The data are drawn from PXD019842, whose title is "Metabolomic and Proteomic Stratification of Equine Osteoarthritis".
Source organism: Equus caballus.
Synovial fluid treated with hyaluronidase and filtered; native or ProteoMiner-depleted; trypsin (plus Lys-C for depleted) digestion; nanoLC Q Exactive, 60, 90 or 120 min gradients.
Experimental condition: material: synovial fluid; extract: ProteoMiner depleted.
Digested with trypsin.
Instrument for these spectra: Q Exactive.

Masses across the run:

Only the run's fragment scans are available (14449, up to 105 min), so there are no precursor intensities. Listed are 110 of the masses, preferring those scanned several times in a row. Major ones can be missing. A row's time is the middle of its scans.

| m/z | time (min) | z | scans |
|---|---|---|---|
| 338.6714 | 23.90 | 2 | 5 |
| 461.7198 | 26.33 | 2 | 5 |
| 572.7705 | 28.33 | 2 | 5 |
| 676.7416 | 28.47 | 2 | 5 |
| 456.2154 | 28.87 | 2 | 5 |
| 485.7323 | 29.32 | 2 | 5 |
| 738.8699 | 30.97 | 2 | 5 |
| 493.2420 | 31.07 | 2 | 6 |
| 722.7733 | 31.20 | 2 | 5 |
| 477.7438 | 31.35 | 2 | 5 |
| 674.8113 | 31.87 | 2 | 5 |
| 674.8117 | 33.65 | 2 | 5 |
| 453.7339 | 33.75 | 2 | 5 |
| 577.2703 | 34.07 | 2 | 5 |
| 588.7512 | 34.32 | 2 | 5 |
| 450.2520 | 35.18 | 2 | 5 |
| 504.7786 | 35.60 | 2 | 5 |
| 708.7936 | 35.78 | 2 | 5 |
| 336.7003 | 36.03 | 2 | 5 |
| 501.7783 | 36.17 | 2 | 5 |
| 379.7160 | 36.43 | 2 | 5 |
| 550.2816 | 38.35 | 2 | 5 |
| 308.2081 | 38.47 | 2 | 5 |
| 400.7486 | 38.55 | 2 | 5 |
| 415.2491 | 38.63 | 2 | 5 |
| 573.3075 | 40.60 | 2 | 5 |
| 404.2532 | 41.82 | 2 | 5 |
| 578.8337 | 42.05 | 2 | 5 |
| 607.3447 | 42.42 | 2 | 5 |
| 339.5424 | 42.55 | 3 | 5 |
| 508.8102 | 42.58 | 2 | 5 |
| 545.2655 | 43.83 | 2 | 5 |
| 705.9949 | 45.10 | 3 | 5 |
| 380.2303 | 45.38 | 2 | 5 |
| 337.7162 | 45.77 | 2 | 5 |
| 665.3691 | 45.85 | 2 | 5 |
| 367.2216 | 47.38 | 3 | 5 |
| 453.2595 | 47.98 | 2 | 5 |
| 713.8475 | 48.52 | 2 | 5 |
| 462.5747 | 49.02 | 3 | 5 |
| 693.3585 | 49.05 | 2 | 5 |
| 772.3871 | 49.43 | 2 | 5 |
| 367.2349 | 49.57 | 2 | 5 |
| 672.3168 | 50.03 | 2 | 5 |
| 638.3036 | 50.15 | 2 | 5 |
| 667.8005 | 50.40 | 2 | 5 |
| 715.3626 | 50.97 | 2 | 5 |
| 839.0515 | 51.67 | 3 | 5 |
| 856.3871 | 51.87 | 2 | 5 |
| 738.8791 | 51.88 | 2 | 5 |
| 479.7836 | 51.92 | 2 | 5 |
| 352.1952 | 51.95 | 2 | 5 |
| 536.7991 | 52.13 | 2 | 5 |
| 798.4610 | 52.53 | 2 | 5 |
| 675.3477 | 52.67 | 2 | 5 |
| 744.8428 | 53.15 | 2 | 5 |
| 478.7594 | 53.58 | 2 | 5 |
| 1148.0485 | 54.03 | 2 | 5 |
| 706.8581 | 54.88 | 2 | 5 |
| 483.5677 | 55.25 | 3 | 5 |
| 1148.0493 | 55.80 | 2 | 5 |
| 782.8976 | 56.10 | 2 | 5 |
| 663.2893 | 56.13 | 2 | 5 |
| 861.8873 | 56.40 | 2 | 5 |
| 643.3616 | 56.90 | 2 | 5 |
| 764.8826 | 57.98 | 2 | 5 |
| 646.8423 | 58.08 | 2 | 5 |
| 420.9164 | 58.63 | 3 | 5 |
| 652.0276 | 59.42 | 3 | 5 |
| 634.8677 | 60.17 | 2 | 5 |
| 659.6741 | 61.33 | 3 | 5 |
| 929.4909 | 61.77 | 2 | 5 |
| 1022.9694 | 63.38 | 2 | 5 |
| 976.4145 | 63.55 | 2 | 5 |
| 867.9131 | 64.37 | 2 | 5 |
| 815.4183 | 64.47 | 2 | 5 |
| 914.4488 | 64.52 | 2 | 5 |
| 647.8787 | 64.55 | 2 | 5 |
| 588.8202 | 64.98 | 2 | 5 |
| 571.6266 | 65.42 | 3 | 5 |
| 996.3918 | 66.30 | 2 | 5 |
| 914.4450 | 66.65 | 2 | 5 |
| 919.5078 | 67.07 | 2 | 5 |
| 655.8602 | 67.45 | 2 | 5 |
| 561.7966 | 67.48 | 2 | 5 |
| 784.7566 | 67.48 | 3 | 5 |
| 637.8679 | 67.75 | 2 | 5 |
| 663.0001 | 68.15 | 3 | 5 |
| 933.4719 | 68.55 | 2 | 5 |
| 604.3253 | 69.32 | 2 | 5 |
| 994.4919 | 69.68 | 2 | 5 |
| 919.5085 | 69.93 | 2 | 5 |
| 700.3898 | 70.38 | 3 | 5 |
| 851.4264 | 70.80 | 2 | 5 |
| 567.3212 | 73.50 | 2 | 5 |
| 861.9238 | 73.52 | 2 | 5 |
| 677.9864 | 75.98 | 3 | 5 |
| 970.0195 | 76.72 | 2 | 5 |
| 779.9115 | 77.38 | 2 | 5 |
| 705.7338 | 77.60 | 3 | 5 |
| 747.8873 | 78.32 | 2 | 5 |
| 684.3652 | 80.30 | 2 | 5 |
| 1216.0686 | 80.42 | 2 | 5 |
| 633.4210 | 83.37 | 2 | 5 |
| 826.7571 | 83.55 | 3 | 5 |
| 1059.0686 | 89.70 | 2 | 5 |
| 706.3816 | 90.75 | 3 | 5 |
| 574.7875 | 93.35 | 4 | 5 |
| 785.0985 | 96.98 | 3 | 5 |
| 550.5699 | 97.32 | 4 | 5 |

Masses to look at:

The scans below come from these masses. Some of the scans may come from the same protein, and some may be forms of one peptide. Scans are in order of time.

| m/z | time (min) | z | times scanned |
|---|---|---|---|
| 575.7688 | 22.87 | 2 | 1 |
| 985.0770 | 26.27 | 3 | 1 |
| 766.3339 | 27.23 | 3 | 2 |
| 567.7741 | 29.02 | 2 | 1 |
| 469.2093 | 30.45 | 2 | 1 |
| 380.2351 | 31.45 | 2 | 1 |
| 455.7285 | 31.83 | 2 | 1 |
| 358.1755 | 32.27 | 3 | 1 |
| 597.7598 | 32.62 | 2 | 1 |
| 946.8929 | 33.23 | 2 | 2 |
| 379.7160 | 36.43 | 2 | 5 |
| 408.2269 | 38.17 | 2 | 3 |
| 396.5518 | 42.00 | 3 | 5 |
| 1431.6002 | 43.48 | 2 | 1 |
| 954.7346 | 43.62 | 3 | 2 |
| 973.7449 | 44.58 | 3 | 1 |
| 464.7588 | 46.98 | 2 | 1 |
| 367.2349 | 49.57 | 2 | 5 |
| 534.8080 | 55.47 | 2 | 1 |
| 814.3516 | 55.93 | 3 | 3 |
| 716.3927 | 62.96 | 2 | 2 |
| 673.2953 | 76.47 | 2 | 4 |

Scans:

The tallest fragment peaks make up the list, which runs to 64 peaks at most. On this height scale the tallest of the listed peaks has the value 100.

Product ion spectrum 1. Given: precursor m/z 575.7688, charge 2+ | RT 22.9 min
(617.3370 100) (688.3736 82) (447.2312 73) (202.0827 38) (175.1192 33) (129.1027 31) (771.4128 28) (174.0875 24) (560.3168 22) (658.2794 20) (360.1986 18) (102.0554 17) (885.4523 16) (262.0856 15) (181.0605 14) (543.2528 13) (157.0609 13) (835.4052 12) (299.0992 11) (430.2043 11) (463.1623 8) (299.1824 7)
Labelled peaks:
175.1192	y1 +R
360.1986	y3 +GQ
447.2312	y4 +S
560.3168	y5 +I
617.3370	y6 +G
688.3736	y7 +A
835.4052	y8 +M[+15.9949]
202.0827	b2 +NS
463.1623	b4 +NM[+15.9949]
430.2043	y4-NH3
771.4128	y8-CH4SO
885.4523	y9-CH4SO
299.0992	b3-NH3
174.0875	a2
262.0856	int. NM[+15.9949]
Top hit: NSNM[+15.9949]AGISGQR - confident
From: Serpin family D member 1 (SERPIND1, F7BM31)

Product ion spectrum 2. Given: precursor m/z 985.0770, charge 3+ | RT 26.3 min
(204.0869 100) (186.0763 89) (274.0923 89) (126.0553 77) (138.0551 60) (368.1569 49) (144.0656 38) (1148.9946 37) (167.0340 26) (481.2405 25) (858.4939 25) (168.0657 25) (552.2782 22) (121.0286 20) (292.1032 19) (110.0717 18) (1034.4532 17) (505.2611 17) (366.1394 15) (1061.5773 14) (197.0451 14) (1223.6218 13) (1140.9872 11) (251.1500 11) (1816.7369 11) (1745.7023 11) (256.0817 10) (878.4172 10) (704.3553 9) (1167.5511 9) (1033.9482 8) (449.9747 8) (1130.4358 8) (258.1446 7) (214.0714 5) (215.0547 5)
Labelled peaks:
505.2611	y4
704.3553	y6 +AQ
878.4172	y8 +SS
1167.5511	y11 +STT
1745.7023	y16
1816.7369	y17 +A
1033.9482	y19^2+ +HL
368.1569	b3 +TEH
481.2405	b4 +L
552.2782	b5 +A
1130.4358	b10
258.1446	y2-H2O
138.0551	oxonium HexNAc fragment
144.0656	oxonium HexNAc fragment
168.0657	oxonium HexNAc-2H2O
186.0763	oxonium HexNAc-H2O
204.0869	oxonium HexNAc
274.0923	oxonium NeuAc-H2O
292.1032	oxonium NeuAc
366.1394	oxonium HexHexNAc
1148.9946	Y0^2+
251.1500	int. HL
110.0717	immonium H
1034.4532	y19^2+ M+1
Top hit: TEHLASC[+57.0215]SEDSTTSSAQTQEK with O-linked sugar of composition HexNAc1Hex1NeuAc1 (+656.228 Da); the site is not settled - probable
From: Thiol proteinase inhibitor (KNG1, A0A5F5PUE2)

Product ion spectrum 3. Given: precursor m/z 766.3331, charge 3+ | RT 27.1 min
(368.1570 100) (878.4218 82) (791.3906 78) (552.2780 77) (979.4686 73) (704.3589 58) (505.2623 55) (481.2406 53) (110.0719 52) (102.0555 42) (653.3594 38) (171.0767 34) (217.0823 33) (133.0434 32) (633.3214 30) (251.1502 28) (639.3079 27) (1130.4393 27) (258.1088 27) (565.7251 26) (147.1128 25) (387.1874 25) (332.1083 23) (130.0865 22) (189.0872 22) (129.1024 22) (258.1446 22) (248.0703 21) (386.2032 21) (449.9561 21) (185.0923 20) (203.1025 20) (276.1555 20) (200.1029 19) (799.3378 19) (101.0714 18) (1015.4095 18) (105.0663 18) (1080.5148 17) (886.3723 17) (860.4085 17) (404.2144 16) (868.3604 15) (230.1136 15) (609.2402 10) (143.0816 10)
Labelled peaks:
147.1128	y1 +K
276.1555	y2 +E
404.2144	y3 +Q
505.2623	y4 +T
633.3214	y5 +Q
704.3589	y6 +A
791.3906	y7 +S
878.4218	y8 +S
979.4686	y9 +T
1080.5148	y10 +T
368.1570	b3 +TEH
481.2406	b4 +L
552.2780	b5 +A
639.3079	b6 +S
799.3378	b7 +C[+57.0215]
886.3723	b8 +S
1015.4095	b9 +E
1130.4393	b10 +D
565.7251	b10^2+
609.2402	b11^2+ +S
129.1024	y1-H2O
130.0865	y1-NH3
258.1446	y2-H2O
386.2032	y3-H2O
387.1874	y3-NH3
860.4085	y8-H2O
868.3604	b8-H2O
203.1025	a2
171.0767	int. ST-H2O
189.0872	int. ST
200.1029	int. AQ
217.0823	int. SE
230.1136	int. QT
248.0703	int. SC[+57.0215]
251.1502	int. HL
258.1088	int. QE
332.1083	int. SED
101.0714	immonium Q
102.0555	immonium E
110.0719	immonium H
133.0434	immonium C(cam)
Top hit: TEHLASC[+57.0215]SEDSTTSSAQTQEK - confident
From: Thiol proteinase inhibitor (KNG1, A0A5F5PUE2)

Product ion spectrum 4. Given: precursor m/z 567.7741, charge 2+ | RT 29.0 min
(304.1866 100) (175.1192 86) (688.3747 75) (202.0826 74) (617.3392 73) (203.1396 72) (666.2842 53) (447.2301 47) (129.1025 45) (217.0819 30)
Compared with scan 1, the neutral mass is about 15.99 Da lighter. The peaks in common include scan 1's b2, y1, y4, y6 and y7.
Labelled peaks:
175.1192	y1 +R
447.2301	y4 +SGQ
617.3392	y6 +GI
688.3747	y7 +A
202.0826	b2 +NS
Top hit: NSNMAGISGQR - probable
From: Serpin family D member 1 (SERPIND1, F7BM31)

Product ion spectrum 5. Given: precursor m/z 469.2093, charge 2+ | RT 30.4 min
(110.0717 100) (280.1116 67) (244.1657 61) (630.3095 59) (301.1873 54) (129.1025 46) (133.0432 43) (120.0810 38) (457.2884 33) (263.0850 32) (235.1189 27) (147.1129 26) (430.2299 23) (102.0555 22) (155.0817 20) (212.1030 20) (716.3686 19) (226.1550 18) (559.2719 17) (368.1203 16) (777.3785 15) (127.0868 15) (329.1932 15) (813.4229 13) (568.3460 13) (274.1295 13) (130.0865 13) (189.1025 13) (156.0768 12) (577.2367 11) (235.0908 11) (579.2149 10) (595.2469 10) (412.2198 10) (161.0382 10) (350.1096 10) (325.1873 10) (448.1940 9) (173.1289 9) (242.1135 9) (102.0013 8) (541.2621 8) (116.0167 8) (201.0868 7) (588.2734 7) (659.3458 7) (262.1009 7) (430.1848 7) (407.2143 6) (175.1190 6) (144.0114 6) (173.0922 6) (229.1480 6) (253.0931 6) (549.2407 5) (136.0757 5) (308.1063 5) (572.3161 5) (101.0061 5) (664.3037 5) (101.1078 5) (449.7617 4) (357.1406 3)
Labelled peaks:
147.1129	y1 +K
244.1657	y2 +P
301.1873	y3 +G
430.2299	y4 +E
559.2719	y5 +E
630.3095	y6 +A
777.3785	y7 +F
308.1063	b2 +C[+57.0215]F
129.1025	y1-H2O
130.0865	y1-NH3
226.1550	y2-H2O
412.2198	y4-H2O
541.2621	y5-H2O
133.0432	a1
280.1116	a2
101.1078	immonium K
102.0555	immonium E
120.0810	immonium F
Top hit: C[+57.0215]FAEEGPK - confident
From: Albumin (ALB, P35747)

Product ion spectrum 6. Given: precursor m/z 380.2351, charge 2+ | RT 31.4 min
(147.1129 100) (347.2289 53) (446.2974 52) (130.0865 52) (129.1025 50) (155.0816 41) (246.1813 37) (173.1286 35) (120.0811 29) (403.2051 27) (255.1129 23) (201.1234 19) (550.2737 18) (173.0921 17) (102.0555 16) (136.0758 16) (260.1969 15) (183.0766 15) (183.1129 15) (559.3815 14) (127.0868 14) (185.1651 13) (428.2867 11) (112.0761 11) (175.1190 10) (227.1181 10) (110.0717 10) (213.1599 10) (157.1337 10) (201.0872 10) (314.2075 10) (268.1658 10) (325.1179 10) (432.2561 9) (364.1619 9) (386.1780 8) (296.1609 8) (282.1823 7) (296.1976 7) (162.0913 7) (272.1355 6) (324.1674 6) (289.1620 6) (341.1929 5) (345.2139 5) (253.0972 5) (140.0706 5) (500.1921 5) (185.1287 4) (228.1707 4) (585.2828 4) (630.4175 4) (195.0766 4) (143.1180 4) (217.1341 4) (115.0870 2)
Labelled peaks:
147.1129	y1 +K
246.1813	y2 +V
347.2289	y3 +T
446.2974	y4 +V
559.3815	y5 +I
630.4175	y6 +A
201.0872	b2 +EA
129.1025	y1-H2O
130.0865	y1-NH3
228.1707	y2-H2O
428.2867	y4-H2O
183.0766	b2-H2O
296.1609	b3-H2O
102.0555	a1
173.0921	a2
157.1337	int. AI-CO
173.1286	int. VT-CO
183.1129	int. VT-H2O
185.1287	int. AI
185.1651	int. IV-CO
201.1234	int. VT
213.1599	int. IV
296.1976	int. IVT-H2O
314.2075	int. IVT
Top hit: EAIVTVK - confident
From: Pregnancy zone protein (LOC100061763, F6REX3)

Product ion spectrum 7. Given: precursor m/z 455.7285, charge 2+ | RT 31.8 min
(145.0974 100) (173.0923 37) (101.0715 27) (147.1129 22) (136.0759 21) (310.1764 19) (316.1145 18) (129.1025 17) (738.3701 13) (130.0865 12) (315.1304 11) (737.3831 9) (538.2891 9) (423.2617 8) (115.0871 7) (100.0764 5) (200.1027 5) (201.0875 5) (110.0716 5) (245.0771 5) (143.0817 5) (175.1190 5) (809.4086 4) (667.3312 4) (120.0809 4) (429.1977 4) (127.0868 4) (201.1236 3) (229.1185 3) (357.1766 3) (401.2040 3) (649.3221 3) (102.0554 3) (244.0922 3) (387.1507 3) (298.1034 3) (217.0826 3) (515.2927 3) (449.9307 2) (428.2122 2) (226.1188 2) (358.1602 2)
Labelled peaks: nothing assigned
Top hit: unknown

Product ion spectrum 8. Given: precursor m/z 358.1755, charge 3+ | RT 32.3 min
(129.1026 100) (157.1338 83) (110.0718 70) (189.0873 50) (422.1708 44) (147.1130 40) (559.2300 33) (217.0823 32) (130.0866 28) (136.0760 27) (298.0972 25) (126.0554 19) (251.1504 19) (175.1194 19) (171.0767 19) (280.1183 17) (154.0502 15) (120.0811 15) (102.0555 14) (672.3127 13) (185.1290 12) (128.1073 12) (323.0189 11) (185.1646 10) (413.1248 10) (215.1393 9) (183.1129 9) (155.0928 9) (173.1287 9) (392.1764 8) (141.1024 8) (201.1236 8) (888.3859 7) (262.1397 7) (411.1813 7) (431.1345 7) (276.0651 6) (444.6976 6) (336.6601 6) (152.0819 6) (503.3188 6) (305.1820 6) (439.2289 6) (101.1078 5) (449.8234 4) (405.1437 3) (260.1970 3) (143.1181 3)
Labelled peaks:
147.1130	y1 +K
262.1397	y2 +D
422.1708	y3 +C[+57.0215]
559.2300	y4 +H
280.1183	y4^2+
672.3127	y5 +L
336.6601	y5^2+
888.3859	y7 +SE
444.6976	y7^2+
185.1290	b2 +AL
129.1026	y1-H2O
130.0866	y1-NH3
405.1437	y3-NH3
392.1764	y6-H2O^2+
157.1338	a2
173.1287	int. LS-CO
183.1129	int. LS-H2O
189.0873	int. SE-CO
201.1236	int. LS
217.0823	int. SE
251.1504	int. LH
276.0651	int. C[+57.0215]D
298.0972	int. HC[+57.0215]
411.1813	int. LHC[+57.0215]
413.1248	int. HC[+57.0215]D
101.1078	immonium K
102.0555	immonium E
110.0718	immonium H
Top hit: ALSELHC[+57.0215]DK - confident
From: Hemoglobin subunit beta (HBB, P02062) (or a close relative)

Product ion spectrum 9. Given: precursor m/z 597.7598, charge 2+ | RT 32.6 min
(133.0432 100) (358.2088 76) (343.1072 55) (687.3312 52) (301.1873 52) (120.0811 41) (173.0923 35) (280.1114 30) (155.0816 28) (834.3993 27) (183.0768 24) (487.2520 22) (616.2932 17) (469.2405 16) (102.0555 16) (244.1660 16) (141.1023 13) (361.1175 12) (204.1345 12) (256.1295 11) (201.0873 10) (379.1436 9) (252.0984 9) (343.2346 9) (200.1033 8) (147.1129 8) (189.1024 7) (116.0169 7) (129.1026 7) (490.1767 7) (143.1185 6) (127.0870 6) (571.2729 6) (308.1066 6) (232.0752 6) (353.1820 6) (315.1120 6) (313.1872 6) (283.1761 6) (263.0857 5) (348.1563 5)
Compared with scan 5, the neutral mass is about 257.10 Da heavier. Recurring here: that scan's y1, y2 and y3. Moved by the same mass: that scan's y4 to 687.3312 (y6 here).
Labelled peaks:
147.1129	y1 +K
244.1660	y2 +P
301.1873	y3 +G
487.2520	y4 +E[+57.0215]
616.2932	y5 +E
687.3312	y6 +A
834.3993	y7 +F
201.0873	b2 +EA
361.1175	b3 +C[+57.0215]
129.1026	y1-H2O
283.1761	y3-H2O
469.2405	y4-H2O
183.0768	b2-H2O
343.1072	b3-H2O
490.1767	b4-H2O
102.0555	a1
173.0923	a2
127.0870	int. GP-CO
155.0816	int. GP
232.0752	int. AC[+57.0215]
280.1114	int. C[+57.0215]F-CO
308.1066	int. C[+57.0215]F
348.1563	int. FAE
379.1436	int. AC[+57.0215]F
120.0811	immonium F
133.0432	immonium C(cam)
Top hit: EAC[+57.0215]FAEE[+57.0215]GPK - likely
From: Albumin (ALB, P35747), if the peptide is right

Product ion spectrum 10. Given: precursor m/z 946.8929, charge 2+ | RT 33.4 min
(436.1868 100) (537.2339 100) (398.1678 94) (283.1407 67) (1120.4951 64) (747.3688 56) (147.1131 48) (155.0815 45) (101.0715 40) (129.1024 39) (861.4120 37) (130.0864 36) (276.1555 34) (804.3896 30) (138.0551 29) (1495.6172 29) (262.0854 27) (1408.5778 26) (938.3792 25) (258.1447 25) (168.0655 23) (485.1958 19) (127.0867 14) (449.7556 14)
Labelled peaks:
147.1131	y1 +K
276.1555	y2 +E
436.1868	y3 +C[+57.0215]
537.2339	y4 +T
747.3688	y6 +PL
804.3896	y7 +G
861.4120	y8 +G
1120.4951	y11 +GDS
1408.5778	y13 +C[+57.0215]Q
1495.6172	y14 +S
155.0815	b2 +PG
283.1407	b3 +Q
398.1678	b4 +D
485.1958	b5 +S
129.1024	y1-H2O
130.0864	y1-NH3
258.1447	y2-H2O
127.0867	a2
938.3792	prec-NH3^2+
262.0854	int. TC[+57.0215]
101.0715	immonium Q
Top hit: PGQDSC[+57.0215]QGDSGGPLTC[+57.0215]EK - confident
From: Factor VII-activating protease (HABP2, A0A5F5PJC3)

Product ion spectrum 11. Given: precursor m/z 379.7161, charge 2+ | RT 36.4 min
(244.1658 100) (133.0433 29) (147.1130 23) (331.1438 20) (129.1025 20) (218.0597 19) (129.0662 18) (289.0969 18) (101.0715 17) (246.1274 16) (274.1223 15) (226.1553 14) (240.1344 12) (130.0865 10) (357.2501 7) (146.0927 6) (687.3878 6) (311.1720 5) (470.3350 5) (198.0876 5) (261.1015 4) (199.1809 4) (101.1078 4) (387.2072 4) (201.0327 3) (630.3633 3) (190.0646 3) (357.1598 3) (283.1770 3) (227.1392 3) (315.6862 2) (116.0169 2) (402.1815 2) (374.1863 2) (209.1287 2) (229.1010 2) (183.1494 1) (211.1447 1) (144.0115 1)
Labelled peaks:
147.1130	y1 +K
244.1658	y2 +P
357.2501	y3 +I
470.3350	y4 +L
630.3633	y5 +C[+57.0215]
315.6862	y5^2+
687.3878	y6 +G
129.0662	b2 +AG
289.0969	b3 +C[+57.0215]
402.1815	b4 +L
129.1025	y1-H2O
130.0865	y1-NH3
226.1553	y2-H2O
227.1392	y2-NH3
101.0715	a2
261.1015	a3
374.1863	a4
183.1494	int. IP-CO
190.0646	int. GC[+57.0215]-CO
211.1447	int. IP
218.0597	int. GC[+57.0215]
246.1274	int. C[+57.0215]L-CO
274.1223	int. C[+57.0215]L
331.1438	int. GC[+57.0215]L
387.2072	int. C[+57.0215]LI
101.1078	immonium K
133.0433	immonium C(cam)
Top hit: AGC[+57.0215]LIPK - confident
From: a variant or close relative of Albumin (ALB, P35747)

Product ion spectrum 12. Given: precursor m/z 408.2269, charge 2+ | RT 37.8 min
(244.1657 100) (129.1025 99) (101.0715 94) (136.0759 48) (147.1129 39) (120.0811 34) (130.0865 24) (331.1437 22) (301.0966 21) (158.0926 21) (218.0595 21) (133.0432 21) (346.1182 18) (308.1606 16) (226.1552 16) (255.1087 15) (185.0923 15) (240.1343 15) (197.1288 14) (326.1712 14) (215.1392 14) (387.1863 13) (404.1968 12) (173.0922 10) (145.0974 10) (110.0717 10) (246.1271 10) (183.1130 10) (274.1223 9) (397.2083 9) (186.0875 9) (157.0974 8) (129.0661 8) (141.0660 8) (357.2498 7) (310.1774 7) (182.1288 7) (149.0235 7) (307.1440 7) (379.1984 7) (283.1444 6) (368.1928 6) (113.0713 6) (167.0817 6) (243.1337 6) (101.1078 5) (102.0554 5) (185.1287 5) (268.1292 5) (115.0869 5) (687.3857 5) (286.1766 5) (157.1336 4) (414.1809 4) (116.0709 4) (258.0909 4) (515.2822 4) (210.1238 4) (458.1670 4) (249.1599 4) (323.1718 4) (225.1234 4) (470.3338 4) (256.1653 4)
Compared with scan 11, this peptide measures about 57.02 Da heavier. Shared peaks include scan 11's y1, y2, y3, y4 and y6. Moved by the same mass: scan 11's b2 to 186.0875, b3 to 346.1182.
Labelled peaks:
147.1129	y1 +K
244.1657	y2 +P
357.2498	y3 +I
470.3338	y4 +L
687.3857	y6 +GC[+57.0215]
129.0661	b1 +[+57.0215]-A
186.0875	b2 +G
346.1182	b3 +C[+57.0215]
129.1025	y1-H2O
130.0865	y1-NH3
226.1552	y2-H2O
101.0715	a1
158.0926	a2
331.1437	int. GC[+57.0215]L
101.1078	immonium K
133.0432	immonium C(cam)
Top hit: [+57.0215]-AGC[+57.0215]LIPK - probable
From: a variant or close relative of Albumin (ALB, P35747)

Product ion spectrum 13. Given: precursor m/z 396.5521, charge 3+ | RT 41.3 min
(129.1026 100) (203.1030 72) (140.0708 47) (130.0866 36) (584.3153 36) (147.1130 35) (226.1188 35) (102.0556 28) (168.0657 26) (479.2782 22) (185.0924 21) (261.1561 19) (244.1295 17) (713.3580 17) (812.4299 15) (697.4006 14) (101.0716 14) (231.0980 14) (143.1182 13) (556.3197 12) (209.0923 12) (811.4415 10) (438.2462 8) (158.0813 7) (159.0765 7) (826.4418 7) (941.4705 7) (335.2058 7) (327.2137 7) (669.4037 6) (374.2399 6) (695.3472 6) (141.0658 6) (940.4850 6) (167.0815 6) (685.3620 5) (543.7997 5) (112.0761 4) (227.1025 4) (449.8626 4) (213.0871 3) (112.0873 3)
Labelled peaks:
147.1130	y1 +K
261.1561	y2 +N
374.2399	y3 +I
244.1295	b2 +KD
129.1026	y1-H2O
130.0866	y1-NH3
556.3197	y5-H2O
685.3620	y6-NH3
226.1188	b2-H2O
227.1025	b2-NH3
101.0716	immonium Q
102.0556	immonium E
Top hit: KDNKQEAINK - probable
From: Beta-defensin (A0A3Q2HBB8)

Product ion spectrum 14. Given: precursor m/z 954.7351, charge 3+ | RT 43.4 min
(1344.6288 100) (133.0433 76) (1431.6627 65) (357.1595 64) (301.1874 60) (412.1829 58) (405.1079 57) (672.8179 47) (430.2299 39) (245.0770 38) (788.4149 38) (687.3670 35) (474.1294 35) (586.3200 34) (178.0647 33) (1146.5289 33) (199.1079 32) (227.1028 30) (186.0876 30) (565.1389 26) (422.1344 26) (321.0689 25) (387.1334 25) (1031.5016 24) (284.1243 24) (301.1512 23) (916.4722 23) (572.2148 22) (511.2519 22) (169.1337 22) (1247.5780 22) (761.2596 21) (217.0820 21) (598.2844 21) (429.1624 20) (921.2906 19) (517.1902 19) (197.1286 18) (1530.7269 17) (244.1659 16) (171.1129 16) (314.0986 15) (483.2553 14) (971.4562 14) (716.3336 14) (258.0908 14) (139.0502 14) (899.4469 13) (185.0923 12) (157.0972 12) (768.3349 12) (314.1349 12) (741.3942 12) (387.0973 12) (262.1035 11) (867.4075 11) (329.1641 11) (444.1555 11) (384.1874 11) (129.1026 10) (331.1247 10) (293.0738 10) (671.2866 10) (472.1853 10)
Labelled peaks:
244.1659	y2 +PK
301.1874	y3 +G
430.2299	y4 +E
586.3200	y6 +GV
687.3670	y7 +T
788.4149	y8 +T
916.4722	y9 +Q
1031.5016	y10 +D
1146.5289	y11 +D
1247.5780	y12 +T
1344.6288	y13 +P
672.8179	y13^2+
1431.6627	y14 +S
716.3336	y14^2+
1530.7269	y15 +V
971.4562	y19^2+
245.0770	b2 +DE
405.1079	b3 +C[+57.0215]
565.1389	b4 +C[+57.0215]
761.2596	b6 +PV
921.2906	b7 +C[+57.0215]
129.1026	y1-H2O
899.4469	y9-NH3
387.0973	b3-H2O
217.0820	a2
157.0972	int. GV
169.1337	int. PV-CO
171.1129	int. PT-CO
185.0923	int. SP
186.0876	int. GQ
197.1286	int. PV
199.1079	int. PT
227.1028	int. PE
258.0908	int. C[+57.0215]P
284.1243	int. PEG
293.0738	int. C[+57.0215]C[+57.0215]-CO
314.1349	int. PTD
321.0689	int. C[+57.0215]C[+57.0215]
357.1595	int. C[+57.0215]PV
387.1334	int. C[+57.0215]PE
412.1829	int. PEGQ
429.1624	int. PTDD
444.1555	int. C[+57.0215]PEG
511.2519	int. PEGQV
517.1902	int. C[+57.0215]C[+57.0215]PV
598.2844	int. PEGQVS
133.0433	immonium C(cam)
Top hit: DEC[+57.0215]C[+57.0215]PVC[+57.0215]PEGQVSPTDDQTTGVEGPK - confident
From: Collagen type I alpha 1 chain (COL1A1, A0A9L0RB71)

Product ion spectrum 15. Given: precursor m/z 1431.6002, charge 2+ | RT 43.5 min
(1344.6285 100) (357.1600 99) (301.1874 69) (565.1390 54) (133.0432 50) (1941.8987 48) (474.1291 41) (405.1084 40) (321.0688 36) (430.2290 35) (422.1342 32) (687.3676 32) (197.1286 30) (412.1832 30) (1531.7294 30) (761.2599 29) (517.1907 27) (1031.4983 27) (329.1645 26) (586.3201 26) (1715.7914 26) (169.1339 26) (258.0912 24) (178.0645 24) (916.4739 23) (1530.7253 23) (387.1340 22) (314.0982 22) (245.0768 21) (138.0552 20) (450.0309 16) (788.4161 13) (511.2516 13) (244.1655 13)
The same neutral mass as scan 14, in a different charge state and at about the same time. The peaks in common include that scan's y4, y6, y7, y8, y9, y10, y13 and y15.
Labelled peaks:
244.1655	y2 +PK
301.1874	y3 +G
430.2290	y4 +E
586.3201	y6 +GV
687.3676	y7 +T
788.4161	y8 +T
916.4739	y9 +Q
1031.4983	y10 +D
1344.6285	y13 +PTD
1530.7253	y15 +VS
1941.8987	y19
245.0768	b2 +DE
405.1084	b3 +C[+57.0215]
565.1390	b4 +C[+57.0215]
761.2599	b6 +PV
169.1339	int. PV-CO
197.1286	int. PV
258.0912	int. C[+57.0215]P
321.0688	int. C[+57.0215]C[+57.0215]
357.1600	int. C[+57.0215]PV
387.1340	int. C[+57.0215]PE
412.1832	int. PEGQ
511.2516	int. PEGQV
517.1907	int. C[+57.0215]C[+57.0215]PV
133.0432	immonium C(cam)
1531.7294	y15 M+1
Top hit: DEC[+57.0215]C[+57.0215]PVC[+57.0215]PEGQVSPTDDQTTGVEGPK - confident
From: Collagen type I alpha 1 chain (COL1A1, A0A9L0RB71)

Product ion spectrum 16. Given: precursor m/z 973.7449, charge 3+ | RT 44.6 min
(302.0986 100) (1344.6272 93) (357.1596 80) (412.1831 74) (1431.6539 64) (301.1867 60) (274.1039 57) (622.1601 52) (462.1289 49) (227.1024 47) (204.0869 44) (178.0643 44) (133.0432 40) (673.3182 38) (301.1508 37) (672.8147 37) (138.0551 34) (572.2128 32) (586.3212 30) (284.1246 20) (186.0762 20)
Labelled peaks:
301.1867	y3 +GPK
586.3212	y6 +GVE
1344.6272	y13
672.8147	y13^2+
1431.6539	y14 +S
302.0986	b2 +[+57.0215]-DE
462.1289	b3 +C[+57.0215]
622.1601	b4 +C[+57.0215]
274.1039	a2
227.1024	int. PE
284.1246	int. PEG
357.1596	int. C[+57.0215]PV
412.1831	int. PEGQ
133.0432	immonium C(cam)
673.3182	y13^2+ M+1
Top hit: [+57.0215]-DEC[+57.0215]C[+57.0215]PVC[+57.0215]PEGQVSPTDDQTTGVEGPK - unlikely
From: Collagen type I alpha 1 chain (COL1A1, A0A9L0RB71), if the peptide is right

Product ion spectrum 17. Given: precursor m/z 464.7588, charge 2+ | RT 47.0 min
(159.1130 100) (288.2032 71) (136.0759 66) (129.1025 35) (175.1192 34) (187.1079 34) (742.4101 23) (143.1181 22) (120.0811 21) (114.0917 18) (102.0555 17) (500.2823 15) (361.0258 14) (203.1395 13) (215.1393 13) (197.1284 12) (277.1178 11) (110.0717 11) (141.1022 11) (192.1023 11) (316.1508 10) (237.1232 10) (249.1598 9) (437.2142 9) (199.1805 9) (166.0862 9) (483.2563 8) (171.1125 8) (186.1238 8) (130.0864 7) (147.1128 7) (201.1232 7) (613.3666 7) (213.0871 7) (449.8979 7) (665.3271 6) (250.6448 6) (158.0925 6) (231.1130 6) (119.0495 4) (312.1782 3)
Labelled peaks:
175.1192	y1 +R
288.2032	y2 +L
500.2823	y4 +PD
250.6448	y4^2+
613.3666	y5 +I
742.4101	y6 +E
187.1079	b2 +SV
316.1508	b3 +E
158.0925	y1-NH3
483.2563	y4-NH3
159.1130	a2
213.0871	int. PD
102.0555	immonium E
Top hit: SVEIPDLR - confident
From: Tenascin (TNC, A0A3Q2HD92)

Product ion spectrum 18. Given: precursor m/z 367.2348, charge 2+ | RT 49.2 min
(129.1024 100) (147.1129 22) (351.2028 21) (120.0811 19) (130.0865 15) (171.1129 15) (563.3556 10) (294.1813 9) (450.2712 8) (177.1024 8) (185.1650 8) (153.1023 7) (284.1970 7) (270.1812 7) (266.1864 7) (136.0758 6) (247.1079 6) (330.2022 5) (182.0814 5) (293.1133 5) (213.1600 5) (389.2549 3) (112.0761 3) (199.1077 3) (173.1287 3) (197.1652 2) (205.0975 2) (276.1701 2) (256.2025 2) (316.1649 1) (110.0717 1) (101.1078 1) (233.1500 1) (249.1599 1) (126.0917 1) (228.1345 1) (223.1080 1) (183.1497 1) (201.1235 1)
Labelled peaks:
147.1129	y1 +K
294.1813	y2 +F
351.2028	y3 +G
563.3556	y5 +VI
171.1129	b2 +VA
270.1812	b3 +V
129.1024	y1-H2O
130.0865	y1-NH3
276.1701	y2-H2O
153.1023	b2-H2O
284.1970	int. AVI
101.1078	immonium K
120.0811	immonium F
Top hit: VAVIGFK - confident
From: GMP synthase (glutamine-hydrolyzing) (K9KBS2)

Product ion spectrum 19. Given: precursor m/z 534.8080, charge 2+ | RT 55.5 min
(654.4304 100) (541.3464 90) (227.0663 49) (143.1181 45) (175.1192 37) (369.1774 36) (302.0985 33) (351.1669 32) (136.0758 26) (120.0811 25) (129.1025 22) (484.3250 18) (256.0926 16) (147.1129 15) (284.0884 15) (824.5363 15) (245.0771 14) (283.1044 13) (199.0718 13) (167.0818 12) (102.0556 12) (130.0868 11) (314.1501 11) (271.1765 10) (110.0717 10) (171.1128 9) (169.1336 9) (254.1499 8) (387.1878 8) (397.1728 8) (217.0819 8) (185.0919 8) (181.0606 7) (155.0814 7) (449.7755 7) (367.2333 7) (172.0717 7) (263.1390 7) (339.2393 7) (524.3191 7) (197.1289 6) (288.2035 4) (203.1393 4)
Labelled peaks:
175.1192	y1 +R
288.2035	y2 +I
484.3250	y4 +PV
541.3464	y5 +G
271.1765	y5^2+
654.4304	y6 +L
824.5363	y8 +GI
245.0771	b2 +ED
302.0985	b3 +G
524.3191	y5-NH3
227.0663	b2-H2O
284.0884	b3-H2O
397.1728	b4-H2O
102.0556	a1
217.0819	a2
143.1181	int. GI-CO
155.0814	int. GP
169.1336	int. PV-CO
171.1128	int. GI
197.1289	int. PV
254.1499	int. GPV
367.2333	int. LGPV
Top hit: EDGILGPVIR - confident
From: Coagulation factor V (F5, F7DZ01)

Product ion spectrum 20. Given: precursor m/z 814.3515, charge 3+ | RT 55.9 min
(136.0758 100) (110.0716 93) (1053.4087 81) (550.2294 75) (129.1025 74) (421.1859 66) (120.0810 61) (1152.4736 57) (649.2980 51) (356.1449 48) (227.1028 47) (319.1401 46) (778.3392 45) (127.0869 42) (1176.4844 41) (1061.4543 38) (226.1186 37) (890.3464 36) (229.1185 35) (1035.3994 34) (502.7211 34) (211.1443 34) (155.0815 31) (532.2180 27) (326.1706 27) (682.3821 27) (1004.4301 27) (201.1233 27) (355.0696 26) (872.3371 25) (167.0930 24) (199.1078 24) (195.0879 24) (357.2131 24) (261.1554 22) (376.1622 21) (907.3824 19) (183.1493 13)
Labelled peaks:
261.1554	y2 +NK
421.1859	y3 +C[+57.0215]
550.2294	y4 +E
649.2980	y5 +V
778.3392	y6 +E
907.3824	y7 +E
1004.4301	y8 +P
502.7211	y8^2+
1061.4543	y9 +G
1176.4844	y10 +D
890.3464	b8
1053.4087	b9 +Y
1152.4736	b10 +V
129.1025	y1-H2O
532.2180	y4-H2O
155.0815	b2-H2O
872.3371	b8-H2O
1035.3994	b9-H2O
199.1078	int. PE-CO
201.1233	int. LD-CO
227.1028	int. PE
229.1185	int. LD
356.1449	int. PEE
110.0716	immonium H
120.0810	immonium F
136.0758	immonium Y
Top hit: ATFGC[+57.0215]HDTYVLDGPEEVEC[+57.0215]NK - confident
From: Beta-2-glycoprotein 1 (APOH, F6Z041)

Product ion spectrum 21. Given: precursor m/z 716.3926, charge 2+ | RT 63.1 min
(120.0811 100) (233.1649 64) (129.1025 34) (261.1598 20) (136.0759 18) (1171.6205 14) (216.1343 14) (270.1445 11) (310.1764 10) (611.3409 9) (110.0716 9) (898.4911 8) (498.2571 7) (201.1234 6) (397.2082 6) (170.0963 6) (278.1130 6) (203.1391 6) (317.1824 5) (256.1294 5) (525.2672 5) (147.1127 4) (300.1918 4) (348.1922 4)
Labelled peaks:
310.1764	y2 +KY
397.2082	y3 +S
498.2571	y4 +T
611.3409	y5 +L
898.4911	y8 +STV
1171.6205	y11 +SSV
261.1598	b2 +FL
348.1922	b3 +S
233.1649	a2
201.1234	int. LS
216.1343	int. SK
317.1824	int. TSK
120.0811	immonium F
136.0759	immonium Y
Top hit: FLSSVSTVLTSKY - confident
From: Hemoglobin subunit alpha (HBA, P01958) (or a close relative)

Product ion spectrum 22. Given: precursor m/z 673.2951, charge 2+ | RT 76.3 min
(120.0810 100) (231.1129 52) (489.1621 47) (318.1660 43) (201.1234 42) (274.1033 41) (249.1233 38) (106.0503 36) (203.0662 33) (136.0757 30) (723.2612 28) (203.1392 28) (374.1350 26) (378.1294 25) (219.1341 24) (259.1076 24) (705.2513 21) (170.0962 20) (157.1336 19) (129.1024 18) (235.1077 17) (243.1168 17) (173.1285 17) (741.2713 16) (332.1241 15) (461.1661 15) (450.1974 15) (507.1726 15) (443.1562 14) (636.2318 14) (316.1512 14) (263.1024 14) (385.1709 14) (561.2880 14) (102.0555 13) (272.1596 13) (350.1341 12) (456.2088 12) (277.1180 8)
Labelled peaks:
106.0503	y1 +S
219.1341	y2 +L
277.1180	b2 +EF
507.1726	b4 +DD
741.2713	b6 +FS
201.1234	y2-H2O
272.1596	y3-H2O
259.1076	b2-H2O
374.1350	b3-H2O
489.1621	b4-H2O
636.2318	b5-H2O
723.2612	b6-H2O
102.0555	a1
249.1233	a2
203.0662	int. SD
235.1077	int. FS
263.1024	int. FD
274.1033	int. SDA
316.1512	int. LSD
332.1241	int. DFS-H2O
350.1341	int. DFS
378.1294	int. FDD
120.0810	immonium F
Top hit: EFDDFSLSDALS - probable
From: Thiol proteinase inhibitor (KNG1, A0A5F5PUE2)

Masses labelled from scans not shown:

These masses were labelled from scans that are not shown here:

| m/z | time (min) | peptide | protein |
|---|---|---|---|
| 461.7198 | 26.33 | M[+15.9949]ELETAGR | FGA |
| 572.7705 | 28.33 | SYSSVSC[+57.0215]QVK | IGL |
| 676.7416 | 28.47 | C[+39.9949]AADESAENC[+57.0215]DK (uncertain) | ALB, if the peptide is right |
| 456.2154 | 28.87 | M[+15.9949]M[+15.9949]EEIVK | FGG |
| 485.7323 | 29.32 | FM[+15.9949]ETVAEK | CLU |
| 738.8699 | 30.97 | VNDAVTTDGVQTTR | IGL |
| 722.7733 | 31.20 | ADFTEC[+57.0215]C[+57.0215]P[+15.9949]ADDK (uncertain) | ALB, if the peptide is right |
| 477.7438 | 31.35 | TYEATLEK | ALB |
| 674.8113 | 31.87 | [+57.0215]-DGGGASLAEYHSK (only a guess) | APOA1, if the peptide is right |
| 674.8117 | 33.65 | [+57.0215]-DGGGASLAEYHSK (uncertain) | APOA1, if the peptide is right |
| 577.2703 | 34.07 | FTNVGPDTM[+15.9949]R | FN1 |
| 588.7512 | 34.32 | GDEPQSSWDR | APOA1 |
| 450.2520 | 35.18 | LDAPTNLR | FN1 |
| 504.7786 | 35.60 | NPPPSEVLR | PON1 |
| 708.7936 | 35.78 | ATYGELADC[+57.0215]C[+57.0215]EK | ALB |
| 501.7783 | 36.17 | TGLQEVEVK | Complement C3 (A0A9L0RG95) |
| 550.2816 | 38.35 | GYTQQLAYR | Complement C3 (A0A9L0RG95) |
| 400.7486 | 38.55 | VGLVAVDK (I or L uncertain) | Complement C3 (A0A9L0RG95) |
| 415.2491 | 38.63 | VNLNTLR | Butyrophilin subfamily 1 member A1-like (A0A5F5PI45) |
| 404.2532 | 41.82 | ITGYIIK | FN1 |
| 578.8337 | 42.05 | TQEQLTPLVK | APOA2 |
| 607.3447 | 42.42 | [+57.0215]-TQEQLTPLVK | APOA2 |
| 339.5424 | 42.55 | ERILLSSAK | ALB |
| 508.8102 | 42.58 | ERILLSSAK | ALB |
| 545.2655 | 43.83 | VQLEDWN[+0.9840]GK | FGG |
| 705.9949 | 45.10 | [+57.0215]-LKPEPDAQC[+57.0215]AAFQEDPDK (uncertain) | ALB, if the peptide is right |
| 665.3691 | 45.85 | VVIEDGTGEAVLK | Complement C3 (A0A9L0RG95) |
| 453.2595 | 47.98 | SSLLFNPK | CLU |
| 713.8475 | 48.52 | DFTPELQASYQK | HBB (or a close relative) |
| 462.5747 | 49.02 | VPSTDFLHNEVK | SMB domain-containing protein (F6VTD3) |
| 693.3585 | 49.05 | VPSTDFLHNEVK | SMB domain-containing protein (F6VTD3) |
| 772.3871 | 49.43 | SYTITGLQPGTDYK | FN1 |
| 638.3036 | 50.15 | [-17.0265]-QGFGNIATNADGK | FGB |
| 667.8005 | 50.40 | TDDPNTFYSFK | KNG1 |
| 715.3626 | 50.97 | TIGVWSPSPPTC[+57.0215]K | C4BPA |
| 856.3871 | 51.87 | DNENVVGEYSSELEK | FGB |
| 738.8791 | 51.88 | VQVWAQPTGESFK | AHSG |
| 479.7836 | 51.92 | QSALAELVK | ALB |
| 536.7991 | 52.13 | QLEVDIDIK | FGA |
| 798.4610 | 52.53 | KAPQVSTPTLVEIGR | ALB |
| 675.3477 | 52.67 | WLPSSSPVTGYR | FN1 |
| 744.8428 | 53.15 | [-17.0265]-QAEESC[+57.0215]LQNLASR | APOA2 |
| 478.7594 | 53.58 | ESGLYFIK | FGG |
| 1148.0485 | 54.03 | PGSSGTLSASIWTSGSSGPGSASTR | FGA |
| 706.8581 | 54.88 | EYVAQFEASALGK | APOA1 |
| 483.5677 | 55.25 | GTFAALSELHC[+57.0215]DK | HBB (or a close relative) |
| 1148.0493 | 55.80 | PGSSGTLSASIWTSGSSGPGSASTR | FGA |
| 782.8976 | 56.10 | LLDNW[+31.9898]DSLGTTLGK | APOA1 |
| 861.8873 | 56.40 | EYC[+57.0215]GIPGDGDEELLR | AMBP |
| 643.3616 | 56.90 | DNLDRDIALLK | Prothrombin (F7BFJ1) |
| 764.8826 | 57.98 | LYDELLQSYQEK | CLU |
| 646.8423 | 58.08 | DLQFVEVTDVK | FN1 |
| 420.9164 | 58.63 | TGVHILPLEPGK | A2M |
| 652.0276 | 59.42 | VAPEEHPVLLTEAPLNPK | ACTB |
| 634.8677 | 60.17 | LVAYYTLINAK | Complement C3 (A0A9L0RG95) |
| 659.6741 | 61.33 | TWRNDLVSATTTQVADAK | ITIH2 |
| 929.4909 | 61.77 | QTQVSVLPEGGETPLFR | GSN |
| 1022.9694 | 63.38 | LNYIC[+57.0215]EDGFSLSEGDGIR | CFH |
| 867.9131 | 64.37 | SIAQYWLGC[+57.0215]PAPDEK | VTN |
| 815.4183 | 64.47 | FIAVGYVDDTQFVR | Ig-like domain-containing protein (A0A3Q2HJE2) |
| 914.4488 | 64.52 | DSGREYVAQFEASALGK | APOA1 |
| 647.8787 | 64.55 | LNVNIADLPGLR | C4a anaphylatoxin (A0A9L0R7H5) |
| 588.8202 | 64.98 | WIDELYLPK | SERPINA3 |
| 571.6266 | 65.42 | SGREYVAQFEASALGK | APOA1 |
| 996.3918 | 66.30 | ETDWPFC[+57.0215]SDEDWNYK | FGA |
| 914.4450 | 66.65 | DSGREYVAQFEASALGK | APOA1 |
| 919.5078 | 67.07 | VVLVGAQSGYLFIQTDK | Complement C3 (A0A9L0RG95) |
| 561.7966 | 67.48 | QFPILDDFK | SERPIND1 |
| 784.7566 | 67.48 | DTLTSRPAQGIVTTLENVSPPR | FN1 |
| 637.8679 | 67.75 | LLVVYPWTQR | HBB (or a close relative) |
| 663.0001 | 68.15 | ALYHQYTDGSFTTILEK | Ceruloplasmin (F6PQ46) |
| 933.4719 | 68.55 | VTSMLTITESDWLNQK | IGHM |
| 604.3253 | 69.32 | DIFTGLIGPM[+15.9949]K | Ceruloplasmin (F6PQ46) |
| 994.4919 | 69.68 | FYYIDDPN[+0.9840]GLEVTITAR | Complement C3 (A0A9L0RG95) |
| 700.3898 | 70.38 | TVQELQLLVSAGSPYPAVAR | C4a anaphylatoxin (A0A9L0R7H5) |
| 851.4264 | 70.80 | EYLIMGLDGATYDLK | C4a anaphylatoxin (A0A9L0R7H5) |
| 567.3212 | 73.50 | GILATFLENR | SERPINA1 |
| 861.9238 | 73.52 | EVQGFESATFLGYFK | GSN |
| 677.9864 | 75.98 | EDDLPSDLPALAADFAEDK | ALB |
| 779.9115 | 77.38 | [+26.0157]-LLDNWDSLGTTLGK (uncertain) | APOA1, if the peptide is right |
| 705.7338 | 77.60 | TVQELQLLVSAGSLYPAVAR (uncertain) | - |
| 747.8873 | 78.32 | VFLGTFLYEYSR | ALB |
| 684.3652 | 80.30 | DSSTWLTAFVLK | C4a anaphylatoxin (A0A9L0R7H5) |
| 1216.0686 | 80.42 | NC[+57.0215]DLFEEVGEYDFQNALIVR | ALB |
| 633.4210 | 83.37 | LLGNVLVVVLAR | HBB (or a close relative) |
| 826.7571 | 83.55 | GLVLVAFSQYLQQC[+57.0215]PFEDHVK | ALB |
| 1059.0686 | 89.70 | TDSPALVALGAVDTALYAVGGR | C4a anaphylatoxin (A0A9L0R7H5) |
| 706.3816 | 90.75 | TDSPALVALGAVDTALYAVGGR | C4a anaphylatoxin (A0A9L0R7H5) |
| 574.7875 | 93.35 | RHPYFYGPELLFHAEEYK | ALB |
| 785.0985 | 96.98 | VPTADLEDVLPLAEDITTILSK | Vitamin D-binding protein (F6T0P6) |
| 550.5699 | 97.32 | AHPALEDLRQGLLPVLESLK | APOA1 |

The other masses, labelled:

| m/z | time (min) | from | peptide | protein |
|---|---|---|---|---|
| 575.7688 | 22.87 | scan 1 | NSNM[+15.9949]AGISGQR | SERPIND1 |
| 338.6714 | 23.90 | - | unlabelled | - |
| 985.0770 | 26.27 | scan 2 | TEHLASC[+57.0215]SEDSTTSSAQTQEK plus O-linked sugar of composition HexNAc1Hex1NeuAc1 (+656.228 Da), site not determined | KNG1 |
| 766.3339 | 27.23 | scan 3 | TEHLASC[+57.0215]SEDSTTSSAQTQEK | KNG1 |
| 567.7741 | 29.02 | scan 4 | NSNMAGISGQR | SERPIND1 |
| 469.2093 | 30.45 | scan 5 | C[+57.0215]FAEEGPK | ALB |
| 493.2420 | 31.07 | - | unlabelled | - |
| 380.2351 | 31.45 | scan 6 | EAIVTVK | Pregnancy zone protein (F6REX3) |
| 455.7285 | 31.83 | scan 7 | unlabelled | - |
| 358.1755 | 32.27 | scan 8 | ALSELHC[+57.0215]DK | HBB (or a close relative) |
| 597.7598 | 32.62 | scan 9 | EAC[+57.0215]FAEE[+57.0215]GPK (uncertain) | ALB, if the peptide is right |
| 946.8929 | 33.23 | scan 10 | PGQDSC[+57.0215]QGDSGGPLTC[+57.0215]EK | HABP2 |
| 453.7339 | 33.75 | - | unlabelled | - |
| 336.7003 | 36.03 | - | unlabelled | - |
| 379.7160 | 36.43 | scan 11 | AGC[+57.0215]LIPK | a variant or close relative of ALB |
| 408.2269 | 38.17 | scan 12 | [+57.0215]-AGC[+57.0215]LIPK | a variant or close relative of ALB |
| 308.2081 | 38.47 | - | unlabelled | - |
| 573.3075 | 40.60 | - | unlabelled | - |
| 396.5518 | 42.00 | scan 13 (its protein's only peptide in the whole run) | KDNKQEAINK | Beta-defensin (A0A3Q2HBB8) (rests on one peptide) |
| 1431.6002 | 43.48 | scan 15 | DEC[+57.0215]C[+57.0215]PVC[+57.0215]PEGQVSPTDDQTTGVEGPK | COL1A1 |
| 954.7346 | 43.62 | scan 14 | DEC[+57.0215]C[+57.0215]PVC[+57.0215]PEGQVSPTDDQTTGVEGPK | COL1A1 |
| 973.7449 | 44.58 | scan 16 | [+57.0215]-DEC[+57.0215]C[+57.0215]PVC[+57.0215]PEGQVSPTDDQTTGVEGPK (only a guess) | COL1A1, if the peptide is right |
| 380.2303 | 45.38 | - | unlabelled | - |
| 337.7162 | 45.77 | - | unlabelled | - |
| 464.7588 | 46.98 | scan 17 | SVEIPDLR | TNC |
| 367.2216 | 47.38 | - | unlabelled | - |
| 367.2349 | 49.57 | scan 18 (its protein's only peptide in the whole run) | VAVIGFK | GMP synthase (glutamine-hydrolyzing) (K9KBS2) (rests on one peptide) |
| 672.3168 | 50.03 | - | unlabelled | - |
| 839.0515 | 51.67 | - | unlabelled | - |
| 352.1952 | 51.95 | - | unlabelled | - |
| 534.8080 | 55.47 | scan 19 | EDGILGPVIR | Coagulation factor V (F7DZ01) |
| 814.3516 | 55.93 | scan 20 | ATFGC[+57.0215]HDTYVLDGPEEVEC[+57.0215]NK | APOH |
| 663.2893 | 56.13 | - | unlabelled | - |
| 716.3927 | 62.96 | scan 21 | FLSSVSTVLTSKY | HBA (or a close relative) |
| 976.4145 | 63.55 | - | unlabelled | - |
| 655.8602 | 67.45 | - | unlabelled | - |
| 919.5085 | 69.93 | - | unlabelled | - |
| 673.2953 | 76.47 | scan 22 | EFDDFSLSDALS | KNG1 |
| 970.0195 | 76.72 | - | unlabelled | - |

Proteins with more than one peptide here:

- Scans 2, 3 and 22: 2 peptides of Thiol proteinase inhibitor (KNG1, A0A5F5PUE2). These scans cover residues 533-553 and 642-653 of its 653 residues.
- Scans 5, 11 and 12: 2 peptides of Albumin (ALB, P35747) or of its close relatives. Scan 9 may belong here too.